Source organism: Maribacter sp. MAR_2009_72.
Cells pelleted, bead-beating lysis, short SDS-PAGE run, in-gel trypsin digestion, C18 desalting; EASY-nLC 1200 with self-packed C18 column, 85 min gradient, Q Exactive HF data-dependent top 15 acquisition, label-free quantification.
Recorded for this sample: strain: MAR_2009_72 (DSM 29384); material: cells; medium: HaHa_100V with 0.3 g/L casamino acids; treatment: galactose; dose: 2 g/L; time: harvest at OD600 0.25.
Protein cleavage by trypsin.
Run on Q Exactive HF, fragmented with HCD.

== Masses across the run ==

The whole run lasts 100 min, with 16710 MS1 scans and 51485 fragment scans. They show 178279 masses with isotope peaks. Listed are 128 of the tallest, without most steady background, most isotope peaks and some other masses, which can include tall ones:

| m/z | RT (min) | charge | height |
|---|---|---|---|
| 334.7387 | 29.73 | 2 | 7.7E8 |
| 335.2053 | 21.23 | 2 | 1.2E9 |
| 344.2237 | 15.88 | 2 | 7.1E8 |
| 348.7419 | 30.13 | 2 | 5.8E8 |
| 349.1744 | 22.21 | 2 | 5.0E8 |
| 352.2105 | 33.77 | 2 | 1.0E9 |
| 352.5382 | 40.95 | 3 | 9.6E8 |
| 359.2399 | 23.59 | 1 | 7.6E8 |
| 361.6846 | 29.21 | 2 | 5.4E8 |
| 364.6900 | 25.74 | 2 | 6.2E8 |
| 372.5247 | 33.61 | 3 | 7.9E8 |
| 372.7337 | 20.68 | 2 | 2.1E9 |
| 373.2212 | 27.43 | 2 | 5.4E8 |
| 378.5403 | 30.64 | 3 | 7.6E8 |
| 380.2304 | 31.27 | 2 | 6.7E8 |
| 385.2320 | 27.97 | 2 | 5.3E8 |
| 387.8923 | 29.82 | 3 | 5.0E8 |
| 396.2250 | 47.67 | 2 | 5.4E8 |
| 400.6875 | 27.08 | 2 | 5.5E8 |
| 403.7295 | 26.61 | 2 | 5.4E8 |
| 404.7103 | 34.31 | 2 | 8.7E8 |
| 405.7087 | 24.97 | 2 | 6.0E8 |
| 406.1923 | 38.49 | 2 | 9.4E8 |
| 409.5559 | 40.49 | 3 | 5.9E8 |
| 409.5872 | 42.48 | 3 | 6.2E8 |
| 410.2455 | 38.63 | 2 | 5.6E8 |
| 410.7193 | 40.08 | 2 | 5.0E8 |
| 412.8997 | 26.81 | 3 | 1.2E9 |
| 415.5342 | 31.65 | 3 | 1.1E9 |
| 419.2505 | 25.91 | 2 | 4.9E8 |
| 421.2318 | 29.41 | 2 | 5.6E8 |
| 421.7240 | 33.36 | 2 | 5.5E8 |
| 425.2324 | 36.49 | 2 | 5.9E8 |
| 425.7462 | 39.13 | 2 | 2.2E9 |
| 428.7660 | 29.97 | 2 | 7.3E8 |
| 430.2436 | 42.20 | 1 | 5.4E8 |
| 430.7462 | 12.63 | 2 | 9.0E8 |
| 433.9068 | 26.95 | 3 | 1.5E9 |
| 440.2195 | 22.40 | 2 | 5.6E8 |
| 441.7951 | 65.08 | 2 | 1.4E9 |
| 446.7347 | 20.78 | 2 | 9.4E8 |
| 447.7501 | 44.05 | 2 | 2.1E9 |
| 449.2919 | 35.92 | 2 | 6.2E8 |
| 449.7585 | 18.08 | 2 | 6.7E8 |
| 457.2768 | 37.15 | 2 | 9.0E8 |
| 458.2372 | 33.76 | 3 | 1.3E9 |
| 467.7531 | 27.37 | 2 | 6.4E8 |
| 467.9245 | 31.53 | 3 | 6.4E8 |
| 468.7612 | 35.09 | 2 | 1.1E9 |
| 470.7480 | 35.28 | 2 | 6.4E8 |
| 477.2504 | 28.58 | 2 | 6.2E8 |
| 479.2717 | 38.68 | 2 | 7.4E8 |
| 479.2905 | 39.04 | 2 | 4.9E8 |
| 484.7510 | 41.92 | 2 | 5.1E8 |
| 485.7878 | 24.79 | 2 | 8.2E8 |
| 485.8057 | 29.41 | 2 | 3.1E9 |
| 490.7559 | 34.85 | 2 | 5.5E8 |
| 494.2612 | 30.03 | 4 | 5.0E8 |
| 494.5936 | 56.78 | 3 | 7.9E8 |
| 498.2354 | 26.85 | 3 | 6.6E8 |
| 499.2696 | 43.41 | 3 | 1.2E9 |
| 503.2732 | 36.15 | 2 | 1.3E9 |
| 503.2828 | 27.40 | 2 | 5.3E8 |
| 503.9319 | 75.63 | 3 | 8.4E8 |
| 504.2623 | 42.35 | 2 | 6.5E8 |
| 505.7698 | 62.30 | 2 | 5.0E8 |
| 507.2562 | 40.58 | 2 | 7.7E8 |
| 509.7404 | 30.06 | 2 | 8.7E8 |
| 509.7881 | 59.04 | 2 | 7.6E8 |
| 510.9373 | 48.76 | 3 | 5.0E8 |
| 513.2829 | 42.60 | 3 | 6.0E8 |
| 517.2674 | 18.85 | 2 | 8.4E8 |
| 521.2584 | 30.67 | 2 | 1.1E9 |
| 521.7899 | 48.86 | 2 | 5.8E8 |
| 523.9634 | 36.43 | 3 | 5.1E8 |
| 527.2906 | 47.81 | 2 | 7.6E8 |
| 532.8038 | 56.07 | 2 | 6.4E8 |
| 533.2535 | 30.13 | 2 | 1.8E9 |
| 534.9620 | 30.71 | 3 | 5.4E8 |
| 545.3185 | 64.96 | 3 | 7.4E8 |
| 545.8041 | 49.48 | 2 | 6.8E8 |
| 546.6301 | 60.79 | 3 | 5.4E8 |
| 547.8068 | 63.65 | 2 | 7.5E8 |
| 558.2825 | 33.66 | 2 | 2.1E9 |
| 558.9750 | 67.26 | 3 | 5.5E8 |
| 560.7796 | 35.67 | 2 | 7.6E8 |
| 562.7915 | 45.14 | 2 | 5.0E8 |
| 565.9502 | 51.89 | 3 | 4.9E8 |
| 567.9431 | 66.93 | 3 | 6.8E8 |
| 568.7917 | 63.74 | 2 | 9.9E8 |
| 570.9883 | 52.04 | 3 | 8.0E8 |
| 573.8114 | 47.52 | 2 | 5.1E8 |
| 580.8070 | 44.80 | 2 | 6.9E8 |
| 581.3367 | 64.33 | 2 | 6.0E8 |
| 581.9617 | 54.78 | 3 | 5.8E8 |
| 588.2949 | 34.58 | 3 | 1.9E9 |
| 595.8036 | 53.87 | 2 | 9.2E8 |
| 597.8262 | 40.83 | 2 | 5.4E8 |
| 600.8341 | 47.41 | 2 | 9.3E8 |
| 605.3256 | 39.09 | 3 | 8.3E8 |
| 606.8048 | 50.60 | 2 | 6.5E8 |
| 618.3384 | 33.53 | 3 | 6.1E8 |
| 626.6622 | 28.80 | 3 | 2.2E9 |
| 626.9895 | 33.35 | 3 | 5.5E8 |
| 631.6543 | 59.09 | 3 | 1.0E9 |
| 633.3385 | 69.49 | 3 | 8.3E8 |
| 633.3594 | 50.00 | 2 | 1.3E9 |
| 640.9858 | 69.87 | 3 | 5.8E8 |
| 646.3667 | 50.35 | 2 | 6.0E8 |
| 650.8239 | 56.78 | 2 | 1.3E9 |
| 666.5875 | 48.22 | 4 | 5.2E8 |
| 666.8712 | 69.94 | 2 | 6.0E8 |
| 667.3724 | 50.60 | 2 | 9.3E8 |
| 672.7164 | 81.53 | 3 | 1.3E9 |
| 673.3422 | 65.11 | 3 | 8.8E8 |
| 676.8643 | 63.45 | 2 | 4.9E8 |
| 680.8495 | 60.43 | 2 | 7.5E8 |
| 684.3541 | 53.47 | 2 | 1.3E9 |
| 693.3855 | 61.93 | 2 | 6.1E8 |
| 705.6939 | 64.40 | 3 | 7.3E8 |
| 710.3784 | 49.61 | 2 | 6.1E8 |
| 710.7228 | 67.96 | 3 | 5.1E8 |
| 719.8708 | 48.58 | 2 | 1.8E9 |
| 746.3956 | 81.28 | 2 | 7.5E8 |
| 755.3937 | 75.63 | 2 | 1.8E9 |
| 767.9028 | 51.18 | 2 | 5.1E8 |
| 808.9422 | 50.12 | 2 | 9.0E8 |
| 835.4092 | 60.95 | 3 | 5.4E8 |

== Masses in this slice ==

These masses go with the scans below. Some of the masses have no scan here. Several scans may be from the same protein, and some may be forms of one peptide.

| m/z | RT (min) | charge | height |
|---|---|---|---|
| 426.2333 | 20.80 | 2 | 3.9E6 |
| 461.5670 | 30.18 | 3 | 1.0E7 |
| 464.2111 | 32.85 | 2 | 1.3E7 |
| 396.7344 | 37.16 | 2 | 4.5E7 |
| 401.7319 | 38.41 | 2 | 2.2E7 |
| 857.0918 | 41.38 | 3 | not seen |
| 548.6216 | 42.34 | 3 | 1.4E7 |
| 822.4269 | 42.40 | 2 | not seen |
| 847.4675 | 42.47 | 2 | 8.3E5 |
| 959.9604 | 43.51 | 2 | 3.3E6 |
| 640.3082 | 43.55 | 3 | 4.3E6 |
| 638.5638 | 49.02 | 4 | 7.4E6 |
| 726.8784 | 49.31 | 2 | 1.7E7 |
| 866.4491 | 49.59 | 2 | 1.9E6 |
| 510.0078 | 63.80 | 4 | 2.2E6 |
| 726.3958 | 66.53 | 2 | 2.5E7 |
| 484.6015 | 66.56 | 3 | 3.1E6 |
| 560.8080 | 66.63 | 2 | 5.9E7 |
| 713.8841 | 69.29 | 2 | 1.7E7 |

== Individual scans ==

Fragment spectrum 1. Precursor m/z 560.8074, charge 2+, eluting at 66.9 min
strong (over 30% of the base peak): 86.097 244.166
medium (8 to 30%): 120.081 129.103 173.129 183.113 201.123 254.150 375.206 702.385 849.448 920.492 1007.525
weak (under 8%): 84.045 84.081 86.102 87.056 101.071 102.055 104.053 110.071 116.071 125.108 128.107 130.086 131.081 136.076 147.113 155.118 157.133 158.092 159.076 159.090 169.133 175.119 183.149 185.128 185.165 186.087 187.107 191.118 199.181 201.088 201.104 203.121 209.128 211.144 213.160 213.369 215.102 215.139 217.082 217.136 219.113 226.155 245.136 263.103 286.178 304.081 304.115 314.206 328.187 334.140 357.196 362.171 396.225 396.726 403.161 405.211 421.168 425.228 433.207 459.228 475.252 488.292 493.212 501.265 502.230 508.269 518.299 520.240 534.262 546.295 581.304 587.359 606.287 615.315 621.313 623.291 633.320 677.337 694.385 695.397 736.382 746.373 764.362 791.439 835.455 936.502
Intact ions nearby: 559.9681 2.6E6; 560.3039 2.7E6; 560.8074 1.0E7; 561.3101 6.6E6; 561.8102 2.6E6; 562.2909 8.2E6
Marked peaks: 147.113 y1; 244.166 y2; 375.206 y3; 488.292 y4; 587.359 y5; 702.385 y6; 849.448 y7; 425.228 y7^2+; 920.492 y8; 1007.525 y9; 201.123 b2; 534.262 b5; 633.320 b6; 129.103 y1-18; 130.086 y1-17; 226.155 y2-18; 357.196 y3-18; 183.113 b2-18; 254.150 b3-18; 615.315 b6-18; 173.129 a2; 131.081 internal SA-28; 159.076 internal SA; 185.165 internal VI-28; 187.107 internal DV-28; 191.118 internal AF-28; 213.160 internal VI; 215.102 internal DV; 219.113 internal AF; 263.103 internal FD; 328.187 internal DVI; 334.140 internal AFD; 362.171 internal FDV; 433.207 internal AFDV; 459.228 internal DVIM; 475.252 internal FDVI; 84.081 imm(K-17); 86.097 imm(L/I); 104.053 imm(M); 120.081 imm(F)
Candidates, best first:
  LSAFDVIMPK 99%

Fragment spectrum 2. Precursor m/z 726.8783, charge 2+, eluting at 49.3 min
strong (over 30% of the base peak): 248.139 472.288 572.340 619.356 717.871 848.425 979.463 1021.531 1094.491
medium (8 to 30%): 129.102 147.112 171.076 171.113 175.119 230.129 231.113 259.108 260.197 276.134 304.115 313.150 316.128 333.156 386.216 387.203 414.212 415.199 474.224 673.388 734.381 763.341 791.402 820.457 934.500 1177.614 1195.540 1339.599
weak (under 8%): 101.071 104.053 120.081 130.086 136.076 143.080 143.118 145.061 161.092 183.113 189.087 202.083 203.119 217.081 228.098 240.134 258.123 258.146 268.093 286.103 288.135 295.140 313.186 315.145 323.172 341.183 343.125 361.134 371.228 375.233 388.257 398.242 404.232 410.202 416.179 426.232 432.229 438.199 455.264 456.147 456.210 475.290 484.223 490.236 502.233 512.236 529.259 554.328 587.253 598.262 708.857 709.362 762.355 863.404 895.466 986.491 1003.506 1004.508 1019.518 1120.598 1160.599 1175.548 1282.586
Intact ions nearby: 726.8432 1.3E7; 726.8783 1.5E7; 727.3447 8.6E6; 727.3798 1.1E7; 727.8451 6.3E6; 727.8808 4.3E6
Marked peaks: 147.112 y1; 260.197 y2; 388.257 y3; 475.290 y4; 572.340 y5; 673.388 y6; 820.457 y7; 934.500 y8; 1021.531 y9; 1120.598 y10; 1177.614 y11; 276.134 b2; 333.156 b3; 432.229 b4; 129.102 y1-18; 130.086 y1-17; 371.228 y3-17; 554.328 y5-18; 1004.508 y9-17; 1160.599 y11-17; 258.123 b2-18; 259.108 b2-17; 315.145 b3-18; 316.128 b3-17; 414.212 b4-18; 415.199 b4-17; 502.233 b5-17; 762.355 b7-18; 763.341 b7-17; 863.404 b8-18; 1175.548 b11-18; 101.071 a1; 248.139 a2; 404.232 a4; 717.871 precursor-18^2+; 202.083 internal SN; 295.140 internal PSQ-18; 313.150 internal PSQ; 426.232 internal PSQI; 120.081 imm(F)
Candidates, best first:
  QFGVSNFTPSQIK 99%
Protein: Aldo/keto reductase (V1I91_05015, A0ABU7IRI4, Maribacter cobaltidurans)
Another precursor seems to contribute: LGSTDMGGDFPTVR, charge 2, m/z 726.85; its peaks: 171.113 b2; 175.119 y1; 258.146 b3; 375.233 y3; 472.288 y4; 619.356 y5; 734.381 y6; 791.402 y7; 848.425 y8; 979.463 y9; 1094.491 y10; 1195.540 y11; 1339.599 y13

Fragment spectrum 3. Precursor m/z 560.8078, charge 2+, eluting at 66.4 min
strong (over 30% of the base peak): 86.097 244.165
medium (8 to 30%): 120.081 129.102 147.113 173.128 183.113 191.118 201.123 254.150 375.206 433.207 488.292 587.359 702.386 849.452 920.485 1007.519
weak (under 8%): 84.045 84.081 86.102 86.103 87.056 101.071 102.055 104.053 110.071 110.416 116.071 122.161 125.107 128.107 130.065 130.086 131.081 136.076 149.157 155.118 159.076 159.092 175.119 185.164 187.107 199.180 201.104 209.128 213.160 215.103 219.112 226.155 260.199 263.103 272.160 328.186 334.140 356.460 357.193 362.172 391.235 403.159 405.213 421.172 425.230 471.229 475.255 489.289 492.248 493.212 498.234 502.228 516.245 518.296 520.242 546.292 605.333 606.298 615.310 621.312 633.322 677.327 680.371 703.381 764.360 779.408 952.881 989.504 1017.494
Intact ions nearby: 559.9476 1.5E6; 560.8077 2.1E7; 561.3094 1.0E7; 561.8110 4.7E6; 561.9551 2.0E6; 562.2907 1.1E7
The same precursor as scan 1. Recurring here: that scan's y3, y4, y5, y6, y7, y7^2+, y8 and y9.
Marked peaks: 147.113 y1; 244.165 y2; 375.206 y3; 488.292 y4; 587.359 y5; 702.386 y6; 849.452 y7; 425.230 y7^2+; 920.485 y8; 1007.519 y9; 201.123 b2; 272.160 b3; 633.322 b6; 129.102 y1-18; 130.086 y1-17; 226.155 y2-18; 357.193 y3-18; 989.504 y9-18; 183.113 b2-18; 254.150 b3-18; 516.245 b5-18; 615.310 b6-18; 173.128 a2; 605.333 a6; 131.081 internal SA-28; 159.076 internal SA; 185.164 internal VI-28; 187.107 internal DV-28; 191.118 internal AF-28; 213.160 internal VI; 215.103 internal DV; 219.112 internal AF; 263.103 internal FD; 328.186 internal DVI; 334.140 internal AFD; 362.172 internal FDV; 421.172 internal SAFD; 433.207 internal AFDV; 475.255 internal FDVI; 84.081 imm(K-17); 86.097 imm(L/I); 104.053 imm(M); 120.081 imm(F)
Candidates, best first:
  LSAFDVIMPK 99%

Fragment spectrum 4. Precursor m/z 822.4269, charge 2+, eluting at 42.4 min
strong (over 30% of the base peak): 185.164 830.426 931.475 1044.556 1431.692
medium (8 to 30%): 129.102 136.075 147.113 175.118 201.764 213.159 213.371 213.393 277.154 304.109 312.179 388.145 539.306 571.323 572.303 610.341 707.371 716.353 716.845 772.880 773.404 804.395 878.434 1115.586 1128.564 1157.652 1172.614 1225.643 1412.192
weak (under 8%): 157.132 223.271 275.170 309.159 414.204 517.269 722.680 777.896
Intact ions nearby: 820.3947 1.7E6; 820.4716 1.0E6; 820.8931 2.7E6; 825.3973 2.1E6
Marked peaks: 175.118 y1; 312.179 y2; 539.306 y5; 610.341 y6; 773.404 y7; 830.426 y8; 931.475 y9; 1044.556 y10; 1115.586 y11; 1172.614 y12; 1431.692 y15; 716.353 y15^2+; 213.159 b2; 185.164 a2; 136.075 imm(Y)
Candidates, best first:
  VIGSDGALTGYAGGLHR 99%

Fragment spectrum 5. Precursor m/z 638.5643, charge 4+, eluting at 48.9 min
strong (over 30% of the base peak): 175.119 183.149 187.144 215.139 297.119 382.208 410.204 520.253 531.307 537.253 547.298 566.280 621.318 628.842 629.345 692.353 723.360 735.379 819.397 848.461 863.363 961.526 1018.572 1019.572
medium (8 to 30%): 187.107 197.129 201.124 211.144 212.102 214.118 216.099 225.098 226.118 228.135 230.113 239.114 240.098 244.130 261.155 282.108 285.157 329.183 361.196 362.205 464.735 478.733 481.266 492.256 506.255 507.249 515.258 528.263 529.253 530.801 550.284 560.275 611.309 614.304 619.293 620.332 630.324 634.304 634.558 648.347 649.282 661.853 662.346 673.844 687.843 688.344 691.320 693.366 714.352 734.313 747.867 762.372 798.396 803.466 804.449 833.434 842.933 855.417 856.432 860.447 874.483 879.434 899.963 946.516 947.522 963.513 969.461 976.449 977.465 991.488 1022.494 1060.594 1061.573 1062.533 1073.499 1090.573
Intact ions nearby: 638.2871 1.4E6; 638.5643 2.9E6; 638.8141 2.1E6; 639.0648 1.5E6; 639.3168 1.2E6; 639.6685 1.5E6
Marked peaks: 261.155 y2; 362.205 y3; 550.284 y5; 621.318 y6; 692.353 y7; 855.417 y8; 969.461 y9; 691.320 y13^2+; 747.867 y14^2+; 798.396 y15^2+; 520.253 b5; 649.282 b6; 762.372 b7; 819.397 b8; 410.204 b8^2+; 478.733 b9^2+; 529.253 b10^2+; 614.304 b12^2+; 687.843 b13^2+; 723.360 b14^2+; 528.263 b15^3+; 566.280 b16^3+; 244.130 y2-17; 714.352 b14-18^2+; 197.129 a2; 492.256 a5; 634.304 precursor-17^4+; 212.102 internal AAS-18; 230.113 internal AAS; 634.558 precursor-17^4+ isotope; 688.344 b13^2+ isotope
Candidates, best first:
  [Gln->pyro-Glu]-QLSAHEIGHTLGFAHNYAASTTNK 99%

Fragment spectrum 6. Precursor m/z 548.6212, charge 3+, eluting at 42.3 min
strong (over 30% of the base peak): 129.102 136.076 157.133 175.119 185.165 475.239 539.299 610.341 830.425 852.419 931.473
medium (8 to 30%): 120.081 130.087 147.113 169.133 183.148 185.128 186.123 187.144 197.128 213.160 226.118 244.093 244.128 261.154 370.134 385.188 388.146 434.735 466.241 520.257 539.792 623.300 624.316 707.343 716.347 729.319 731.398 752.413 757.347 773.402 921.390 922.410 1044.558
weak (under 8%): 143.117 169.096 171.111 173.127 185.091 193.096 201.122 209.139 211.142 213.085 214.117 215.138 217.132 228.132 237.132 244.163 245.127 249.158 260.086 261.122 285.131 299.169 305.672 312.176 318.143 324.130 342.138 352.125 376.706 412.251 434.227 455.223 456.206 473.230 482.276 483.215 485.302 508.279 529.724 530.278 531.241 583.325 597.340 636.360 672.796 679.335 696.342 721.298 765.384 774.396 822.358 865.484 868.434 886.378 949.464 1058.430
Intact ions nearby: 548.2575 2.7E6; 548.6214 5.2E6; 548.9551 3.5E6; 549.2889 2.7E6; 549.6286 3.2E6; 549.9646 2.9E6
The same neutral mass as scan 4, at another charge and at about the same time. Recurring here: scan 4's y2, y5, y6, y7, y8, y9, y10 and y15^2+.
Marked peaks: 175.119 y1; 312.176 y2; 482.276 y4; 539.299 y5; 610.341 y6; 305.672 y6^2+; 773.402 y7; 830.425 y8; 931.473 y9; 466.241 y9^2+; 1044.558 y10; 716.347 y15^2+; 213.160 b2; 679.335 y14-17^2+; 707.343 y15-18^2+; 185.165 a2; 228.132 internal GGL; 244.093 internal DGA; 260.086 internal GSD; 299.169 internal AGGL; 136.076 imm(Y)
Candidates, best first:
  VIGSDGALTGYAGGLHR 99%

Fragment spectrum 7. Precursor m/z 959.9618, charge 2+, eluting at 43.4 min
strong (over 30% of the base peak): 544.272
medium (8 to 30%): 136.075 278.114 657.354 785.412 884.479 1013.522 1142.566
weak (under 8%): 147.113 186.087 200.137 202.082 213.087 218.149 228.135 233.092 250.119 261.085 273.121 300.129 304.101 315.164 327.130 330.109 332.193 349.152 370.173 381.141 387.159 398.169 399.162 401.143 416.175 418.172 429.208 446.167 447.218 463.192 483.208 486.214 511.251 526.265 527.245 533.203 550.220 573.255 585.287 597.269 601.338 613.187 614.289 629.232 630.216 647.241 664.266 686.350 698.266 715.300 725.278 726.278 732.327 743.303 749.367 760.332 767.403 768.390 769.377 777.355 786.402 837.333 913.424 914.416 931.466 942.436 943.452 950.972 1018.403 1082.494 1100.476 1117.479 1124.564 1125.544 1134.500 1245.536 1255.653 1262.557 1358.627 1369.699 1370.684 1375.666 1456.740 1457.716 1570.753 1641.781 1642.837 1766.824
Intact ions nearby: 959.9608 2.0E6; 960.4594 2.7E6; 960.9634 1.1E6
Marked peaks: 147.113 y1; 218.149 y2; 332.193 y3; 447.218 y4; 544.272 y5; 657.354 y6; 785.412 y7; 884.479 y8; 1013.522 y9; 1142.566 y10; 1255.653 y11; 1369.699 y12; 1456.740 y13; 1570.753 y14; 1641.781 y15; 278.114 b2; 349.152 b3; 463.192 b4; 550.220 b5; 664.266 b6; 777.355 b7; 1134.500 b10; 1262.557 b11; 1375.666 b12; 200.137 y2-18; 315.164 y3-17; 429.208 y4-18; 526.265 y5-18; 527.245 y5-17; 767.403 y7-18; 768.390 y7-17; 1124.564 y10-18; 1125.544 y10-17; 261.085 b2-17; 446.167 b4-17; 533.203 b5-17; 647.241 b6-17; 760.332 b7-17; 1018.403 b9-17; 1117.479 b10-17; 1245.536 b11-17; 1358.627 b12-17; 250.119 a2; 186.087 internal NA; 202.082 internal NS; 213.087 internal PD; 228.135 internal NI; 273.121 internal ANS; 300.129 internal NAN; 327.130 internal PDN; 387.159 internal NANS; 398.169 internal PDNA; 136.075 imm(Y)
Candidates, best first:
  YNANSNIEEVQIPDNAK 99%

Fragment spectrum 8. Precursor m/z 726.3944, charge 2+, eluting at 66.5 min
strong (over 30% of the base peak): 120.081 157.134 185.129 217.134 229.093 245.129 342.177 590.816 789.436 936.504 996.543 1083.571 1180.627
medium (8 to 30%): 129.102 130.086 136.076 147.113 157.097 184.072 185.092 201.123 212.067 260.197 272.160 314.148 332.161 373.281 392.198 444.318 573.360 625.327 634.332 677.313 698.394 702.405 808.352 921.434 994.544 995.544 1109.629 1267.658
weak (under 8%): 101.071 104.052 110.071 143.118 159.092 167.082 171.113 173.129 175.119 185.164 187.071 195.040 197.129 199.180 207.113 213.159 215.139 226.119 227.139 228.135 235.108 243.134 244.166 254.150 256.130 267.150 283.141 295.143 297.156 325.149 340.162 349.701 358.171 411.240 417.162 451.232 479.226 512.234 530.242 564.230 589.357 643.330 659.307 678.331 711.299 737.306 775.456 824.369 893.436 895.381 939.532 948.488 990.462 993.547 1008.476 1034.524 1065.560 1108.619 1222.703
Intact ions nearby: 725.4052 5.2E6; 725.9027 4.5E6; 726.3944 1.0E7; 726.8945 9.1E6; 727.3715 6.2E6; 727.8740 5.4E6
Marked peaks: 147.113 y1; 260.197 y2; 373.281 y3; 444.318 y4; 573.360 y5; 702.405 y6; 789.436 y7; 936.504 y8; 1083.571 y9; 1180.627 y10; 590.816 y10^2+; 1267.658 y11; 634.332 y11^2+; 185.129 b2; 272.160 b3; 1008.476 b9; 129.102 y1-18; 130.086 y1-17; 1065.560 y9-18; 625.327 y11-18^2+; 254.150 b3-18; 990.462 b9-18; 157.134 a2; 244.166 a3; 157.097 internal SP-28; 167.082 internal SP-18; 173.129 internal LS-28; 185.092 internal SP; 201.123 internal LS; 207.113 internal FS-28; 217.134 internal PF-28; 235.108 internal FS; 245.129 internal PF; 267.150 internal FF-28; 295.143 internal FF; 314.148 internal SPF-18; 332.161 internal SPF; 392.198 internal PFF; 417.162 internal SEEA; 479.226 internal SPFF; 120.081 imm(F)
Candidates, best first:
  ALSPFFSEEALIK 99%

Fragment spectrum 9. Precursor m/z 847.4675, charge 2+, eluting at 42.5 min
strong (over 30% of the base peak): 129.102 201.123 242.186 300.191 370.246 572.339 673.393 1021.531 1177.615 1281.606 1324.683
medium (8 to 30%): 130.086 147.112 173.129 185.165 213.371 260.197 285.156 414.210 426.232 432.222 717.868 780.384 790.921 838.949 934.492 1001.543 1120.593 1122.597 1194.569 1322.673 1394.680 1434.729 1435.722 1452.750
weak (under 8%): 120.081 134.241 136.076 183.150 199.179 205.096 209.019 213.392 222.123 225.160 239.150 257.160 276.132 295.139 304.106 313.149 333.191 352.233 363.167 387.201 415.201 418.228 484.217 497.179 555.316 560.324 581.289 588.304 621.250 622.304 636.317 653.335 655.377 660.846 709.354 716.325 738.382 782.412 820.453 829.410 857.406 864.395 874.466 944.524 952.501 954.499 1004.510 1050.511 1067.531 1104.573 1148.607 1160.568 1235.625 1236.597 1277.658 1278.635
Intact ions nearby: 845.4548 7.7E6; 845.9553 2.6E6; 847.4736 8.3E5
Relative to scan 2, this peptide measures about 241.18 Da heavier. Recurring here: scan 2's y1, y2, y5, y7, y8, y10 and y11. Shifted by that mass: that scan's b4 to 673.393 (b6 here).
Marked peaks: 147.112 y1; 260.197 y2; 572.339 y5; 820.453 y7; 934.492 y8; 1120.593 y10; 1177.615 y11; 1324.683 y12; 1452.750 y13; 790.921 y14^2+; 242.186 b2; 370.246 b3; 673.393 b6; 874.466 b8; 1021.531 b9; 1122.597 b10; 1434.729 b13; 717.868 b13^2+; 129.102 y1-18; 130.086 y1-17; 555.316 y5-17; 655.377 y6-18; 1435.722 y13-17; 782.412 y14-17^2+; 225.160 b2-17; 352.233 b3-18; 1004.510 b9-17; 1104.573 b10-18; 709.354 b13-17^2+; 838.949 precursor-17^2+; 205.096 internal FG; 257.160 internal KQ; 276.132 internal QF; 295.139 internal PSQ-18; 313.149 internal PSQ; 363.167 internal NFT; 426.232 internal PSQI; 432.222 internal QFGV; 120.081 imm(F)
Candidates, best first:
  IKQFGVSNFTPSQIK 99%
Protein: Aldo/keto reductase (V1I91_05015, A0ABU7IRI4, Maribacter cobaltidurans)
Another precursor seems to contribute: TVVISGSGNVAQYAAEK, charge 2, m/z 847.44; its peaks: 201.123 b2; 300.191 b3; 418.228 y4; 581.289 y5; 780.384 y7; 1050.511 y10; 1194.569 y12; 1281.606 y13; 1394.680 y14

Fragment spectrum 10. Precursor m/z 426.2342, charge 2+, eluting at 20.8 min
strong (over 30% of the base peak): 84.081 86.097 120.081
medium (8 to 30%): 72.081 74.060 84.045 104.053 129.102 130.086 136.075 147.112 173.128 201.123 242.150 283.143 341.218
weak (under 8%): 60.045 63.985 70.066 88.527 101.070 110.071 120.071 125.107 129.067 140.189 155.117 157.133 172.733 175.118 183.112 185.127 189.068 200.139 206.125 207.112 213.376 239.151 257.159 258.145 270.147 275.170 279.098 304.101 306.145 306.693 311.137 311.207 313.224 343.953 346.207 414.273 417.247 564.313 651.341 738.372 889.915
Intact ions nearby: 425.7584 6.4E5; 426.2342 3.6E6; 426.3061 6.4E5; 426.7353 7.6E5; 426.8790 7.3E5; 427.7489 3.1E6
Marked peaks: 147.112 y1; 275.170 y2; 346.207 y3; 417.247 y4; 564.313 y5; 651.341 y6; 738.372 y7; 201.123 b2; 129.102 y1-18; 130.086 y1-17; 257.159 y2-18; 258.145 y2-17; 183.112 b2-18; 270.147 b3-18; 173.128 a2; 306.145 internal SFA; 60.045 imm(S); 84.045 imm(Q-17); 84.081 imm(K-17); 86.097 imm(L/I); 101.070 imm(Q); 120.081 imm(F)
Candidates, best first:
  LSSFAAQK 99%

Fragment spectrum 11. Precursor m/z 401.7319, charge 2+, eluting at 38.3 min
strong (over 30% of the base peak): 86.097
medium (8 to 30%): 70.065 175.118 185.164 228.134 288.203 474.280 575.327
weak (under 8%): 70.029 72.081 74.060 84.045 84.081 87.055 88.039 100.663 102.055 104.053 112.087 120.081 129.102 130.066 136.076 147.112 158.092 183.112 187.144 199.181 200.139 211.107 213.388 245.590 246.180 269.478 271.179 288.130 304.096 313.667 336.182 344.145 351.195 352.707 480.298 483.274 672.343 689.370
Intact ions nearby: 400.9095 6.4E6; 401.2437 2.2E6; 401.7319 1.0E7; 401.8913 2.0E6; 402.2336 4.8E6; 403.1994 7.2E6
Marked peaks: no ion series assigned
Candidates, best first: not identified

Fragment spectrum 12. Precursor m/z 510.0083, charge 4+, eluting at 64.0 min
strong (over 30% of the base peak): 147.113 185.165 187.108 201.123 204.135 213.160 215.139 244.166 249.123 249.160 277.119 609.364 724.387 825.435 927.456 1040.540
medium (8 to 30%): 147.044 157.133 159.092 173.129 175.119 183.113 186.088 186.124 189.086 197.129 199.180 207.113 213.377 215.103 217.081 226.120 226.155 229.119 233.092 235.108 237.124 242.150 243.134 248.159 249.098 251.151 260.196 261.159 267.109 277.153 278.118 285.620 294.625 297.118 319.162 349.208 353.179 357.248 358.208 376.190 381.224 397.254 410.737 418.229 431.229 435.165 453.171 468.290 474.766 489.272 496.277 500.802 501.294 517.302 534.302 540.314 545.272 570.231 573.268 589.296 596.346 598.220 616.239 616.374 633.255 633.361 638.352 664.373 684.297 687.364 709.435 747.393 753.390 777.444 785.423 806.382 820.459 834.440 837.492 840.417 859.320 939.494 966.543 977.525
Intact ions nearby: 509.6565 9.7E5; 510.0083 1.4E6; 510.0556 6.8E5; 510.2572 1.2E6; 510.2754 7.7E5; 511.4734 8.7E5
Marked peaks: 147.113 y1; 260.196 y2; 397.254 y3; 468.290 y4; 596.346 y5; 709.435 y6; 837.492 y7; 966.543 y8; 540.314 y9^2+; 267.109 b2; 453.171 b4; 616.239 b5; 859.320 b7; 820.459 y7-17; 410.737 y7-17^2+; 474.766 y8-18^2+; 638.352 y11-18^2+; 249.098 b2-18; 435.165 b4-18; 598.220 b5-18
Candidates, best first:
  EHEGYQDVLEQLQAHIK 99%
Another precursor seems to contribute: LVFEISSDGSIHPK, charge 3, m/z 510.28; its peaks: 213.160 b2; 244.166 y2; 381.224 y3; 489.272 b4; 753.390 y7; 840.417 y8; 927.456 y9; 1040.540 y10

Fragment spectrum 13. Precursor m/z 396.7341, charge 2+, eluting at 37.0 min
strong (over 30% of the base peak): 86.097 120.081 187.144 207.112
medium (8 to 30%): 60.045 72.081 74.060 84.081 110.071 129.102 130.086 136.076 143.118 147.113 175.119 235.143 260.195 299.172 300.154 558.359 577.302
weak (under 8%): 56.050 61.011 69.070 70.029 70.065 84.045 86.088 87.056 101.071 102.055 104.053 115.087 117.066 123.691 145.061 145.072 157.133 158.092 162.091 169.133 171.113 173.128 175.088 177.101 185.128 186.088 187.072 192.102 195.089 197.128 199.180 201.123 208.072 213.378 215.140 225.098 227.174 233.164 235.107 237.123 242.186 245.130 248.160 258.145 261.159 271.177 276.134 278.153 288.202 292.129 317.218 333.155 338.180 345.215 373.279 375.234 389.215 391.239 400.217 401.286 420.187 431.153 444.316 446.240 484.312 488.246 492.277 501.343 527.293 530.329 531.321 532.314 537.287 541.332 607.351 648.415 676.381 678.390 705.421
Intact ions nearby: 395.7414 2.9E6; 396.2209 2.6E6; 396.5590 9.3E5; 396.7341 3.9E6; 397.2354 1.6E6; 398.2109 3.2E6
Marked peaks: 147.113 y1; 260.195 y2; 373.279 y3; 444.316 y4; 558.359 y5; 705.421 y6; 235.107 b2; 420.187 b4; 129.102 y1-18; 130.086 y1-17; 242.186 y2-18; 541.332 y5-17; 60.045 a1; 207.112 a2; 299.172 internal NAL; 333.155 internal FNA; 446.240 internal FNAL; 84.081 imm(K-17); 86.097 imm(L/I); 87.056 imm(N); 120.081 imm(F)
Candidates, best first:
  SFNALIK 60%
  SGFQIIK 30%
Different peptides fit this precursor.

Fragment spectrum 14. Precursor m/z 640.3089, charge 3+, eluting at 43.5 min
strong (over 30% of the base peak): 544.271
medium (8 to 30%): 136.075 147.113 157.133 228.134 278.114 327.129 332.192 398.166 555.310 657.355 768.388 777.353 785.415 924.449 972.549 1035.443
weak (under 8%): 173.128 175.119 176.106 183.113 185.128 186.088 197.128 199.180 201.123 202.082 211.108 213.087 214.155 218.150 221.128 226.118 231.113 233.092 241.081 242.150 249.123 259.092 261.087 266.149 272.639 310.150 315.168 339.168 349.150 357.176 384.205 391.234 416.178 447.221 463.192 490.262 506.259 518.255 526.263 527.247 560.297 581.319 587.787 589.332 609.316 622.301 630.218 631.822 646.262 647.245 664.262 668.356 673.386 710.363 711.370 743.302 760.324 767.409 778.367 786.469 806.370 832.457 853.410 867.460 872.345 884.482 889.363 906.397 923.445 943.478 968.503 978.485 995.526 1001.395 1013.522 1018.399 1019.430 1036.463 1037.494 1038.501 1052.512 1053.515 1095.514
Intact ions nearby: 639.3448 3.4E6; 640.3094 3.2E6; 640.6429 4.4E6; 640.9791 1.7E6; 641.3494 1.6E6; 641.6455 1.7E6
Same neutral mass as scan 7, at another charge and at about the same time. The peaks in common include that scan's y2, y3, y4, y5, y6, y7, y8 and y9.
Marked peaks: 147.113 y1; 218.150 y2; 332.192 y3; 447.221 y4; 544.271 y5; 272.639 y5^2+; 657.355 y6; 785.415 y7; 884.482 y8; 1013.522 y9; 278.114 b2; 349.150 b3; 463.192 b4; 664.262 b6; 777.353 b7; 906.397 b8; 1035.443 b9; 201.123 y2-17; 315.168 y3-17; 526.263 y5-18; 527.247 y5-17; 767.409 y7-18; 768.388 y7-17; 384.205 y7-18^2+; 867.460 y8-17; 261.087 b2-17; 646.262 b6-18; 647.245 b6-17; 760.324 b7-17; 889.363 b8-17; 186.088 internal NA; 202.082 internal NS; 213.087 internal PD; 214.155 internal QI-28; 228.134 internal NI; 241.081 internal EE-18; 242.150 internal QI; 259.092 internal EE; 327.129 internal PDN; 339.168 internal NIE-18; 357.176 internal NIE; 398.166 internal PDNA; 136.075 imm(Y)
Candidates, best first:
  YNANSNIEEVQIPDNAK 99%

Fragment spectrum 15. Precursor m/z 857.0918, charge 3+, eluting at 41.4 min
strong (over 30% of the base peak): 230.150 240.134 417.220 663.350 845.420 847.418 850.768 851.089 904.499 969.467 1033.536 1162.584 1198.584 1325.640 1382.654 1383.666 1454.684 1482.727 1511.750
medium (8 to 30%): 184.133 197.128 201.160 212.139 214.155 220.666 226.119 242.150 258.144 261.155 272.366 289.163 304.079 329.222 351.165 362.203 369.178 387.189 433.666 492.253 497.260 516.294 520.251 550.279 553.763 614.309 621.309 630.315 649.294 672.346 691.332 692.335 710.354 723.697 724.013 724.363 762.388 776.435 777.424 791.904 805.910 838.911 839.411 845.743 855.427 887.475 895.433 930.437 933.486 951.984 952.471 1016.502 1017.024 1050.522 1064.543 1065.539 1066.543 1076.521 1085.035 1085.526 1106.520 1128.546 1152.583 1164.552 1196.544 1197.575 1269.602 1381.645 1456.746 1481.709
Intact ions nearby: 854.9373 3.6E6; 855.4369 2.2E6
Marked peaks: 261.155 y2; 362.203 y3; 550.279 y5; 621.309 y6; 855.427 y8; 969.467 y9; 1106.520 y10; 553.763 y10^2+; 1381.645 y13; 691.332 y13^2+; 895.433 y17^2+; 951.984 y18^2+; 1016.502 y19^2+; 1085.035 y20^2+; 242.150 b2; 1076.521 y20-17^2+; 520.251 b5-17; 649.294 b6-17; 762.388 b7-17; 614.309 b12-17^2+; 791.904 b15-17^2+; 930.437 b17-17^2+; 214.155 a2; 850.768 precursor-18^3+; 851.089 precursor-17^3+; 1382.654 y13 isotope; 1383.666 y13 2nd isotope
Candidates, best first:
  QLSAHEIGHTLGFAHNYAASTTNK selected as M+1 98%

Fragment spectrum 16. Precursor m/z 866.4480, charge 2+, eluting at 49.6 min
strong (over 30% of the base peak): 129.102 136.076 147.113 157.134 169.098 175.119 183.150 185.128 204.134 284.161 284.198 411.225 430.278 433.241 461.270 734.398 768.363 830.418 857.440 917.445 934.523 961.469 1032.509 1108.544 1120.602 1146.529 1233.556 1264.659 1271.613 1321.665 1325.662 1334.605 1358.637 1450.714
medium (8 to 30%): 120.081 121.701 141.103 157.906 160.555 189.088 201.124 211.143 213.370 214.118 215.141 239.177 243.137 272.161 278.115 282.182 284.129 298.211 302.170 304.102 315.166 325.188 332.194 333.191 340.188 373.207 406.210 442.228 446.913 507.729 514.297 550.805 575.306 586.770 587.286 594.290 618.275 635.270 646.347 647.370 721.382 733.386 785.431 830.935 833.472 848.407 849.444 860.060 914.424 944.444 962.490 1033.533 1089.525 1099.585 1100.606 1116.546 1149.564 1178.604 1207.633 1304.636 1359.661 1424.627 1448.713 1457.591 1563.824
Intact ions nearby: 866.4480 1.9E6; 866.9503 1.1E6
Marked peaks: 147.113 y1; 461.270 y5; 647.370 y7; 734.398 y8; 833.472 y9; 934.523 y10; 1120.602 y11; 1207.633 y12; 1264.659 y13; 1321.665 y14; 1450.714 y15; 1563.824 y16; 830.935 y17^2+; 169.098 b2; 282.182 b3; 411.225 b4; 1271.613 b13; 129.102 y1-18; 1304.636 y14-17; 594.290 b7-18; 141.103 a2; 857.440 precursor-18^2+; 315.166 internal VGSA; 340.188 internal PIE; 373.207 internal VSSV
Candidates, best first:
  APIEGGSWTVSSVGSAVK 99%

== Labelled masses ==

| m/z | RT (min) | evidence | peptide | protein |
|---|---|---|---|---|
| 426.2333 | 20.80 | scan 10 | LSSFAAQK | - |
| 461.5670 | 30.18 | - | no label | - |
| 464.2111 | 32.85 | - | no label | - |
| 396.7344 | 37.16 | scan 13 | SFNALIK (uncertain) | - |
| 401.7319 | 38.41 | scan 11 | no label | - |
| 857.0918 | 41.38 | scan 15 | QLSAHEIGHTLGFAHNYAASTTNK selected as M+1 | - |
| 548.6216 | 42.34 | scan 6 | VIGSDGALTGYAGGLHR | - |
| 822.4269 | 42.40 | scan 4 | VIGSDGALTGYAGGLHR | - |
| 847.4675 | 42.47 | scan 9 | IKQFGVSNFTPSQIK | Aldo/keto reductase (A0ABU7IRI4) |
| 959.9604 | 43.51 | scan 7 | YNANSNIEEVQIPDNAK | - |
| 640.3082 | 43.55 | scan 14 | YNANSNIEEVQIPDNAK | - |
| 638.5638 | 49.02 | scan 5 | [Gln->pyro-Glu]-QLSAHEIGHTLGFAHNYAASTTNK | - |
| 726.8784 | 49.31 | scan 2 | QFGVSNFTPSQIK | Aldo/keto reductase (A0ABU7IRI4) |
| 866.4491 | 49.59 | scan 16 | APIEGGSWTVSSVGSAVK | - |
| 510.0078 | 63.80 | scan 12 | EHEGYQDVLEQLQAHIK | - |
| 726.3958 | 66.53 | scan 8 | ALSPFFSEEALIK | - |
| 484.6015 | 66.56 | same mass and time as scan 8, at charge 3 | ALSPFFSEEALIK | - |
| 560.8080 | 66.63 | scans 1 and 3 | LSAFDVIMPK | - |
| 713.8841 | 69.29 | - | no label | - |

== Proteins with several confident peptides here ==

- Scans 2 and 9: 2 peptides of Aldo/keto reductase (V1I91_05015, A0ABU7IRI4, Maribacter cobaltidurans). These scans cover residues 148-162 of its 291 residues.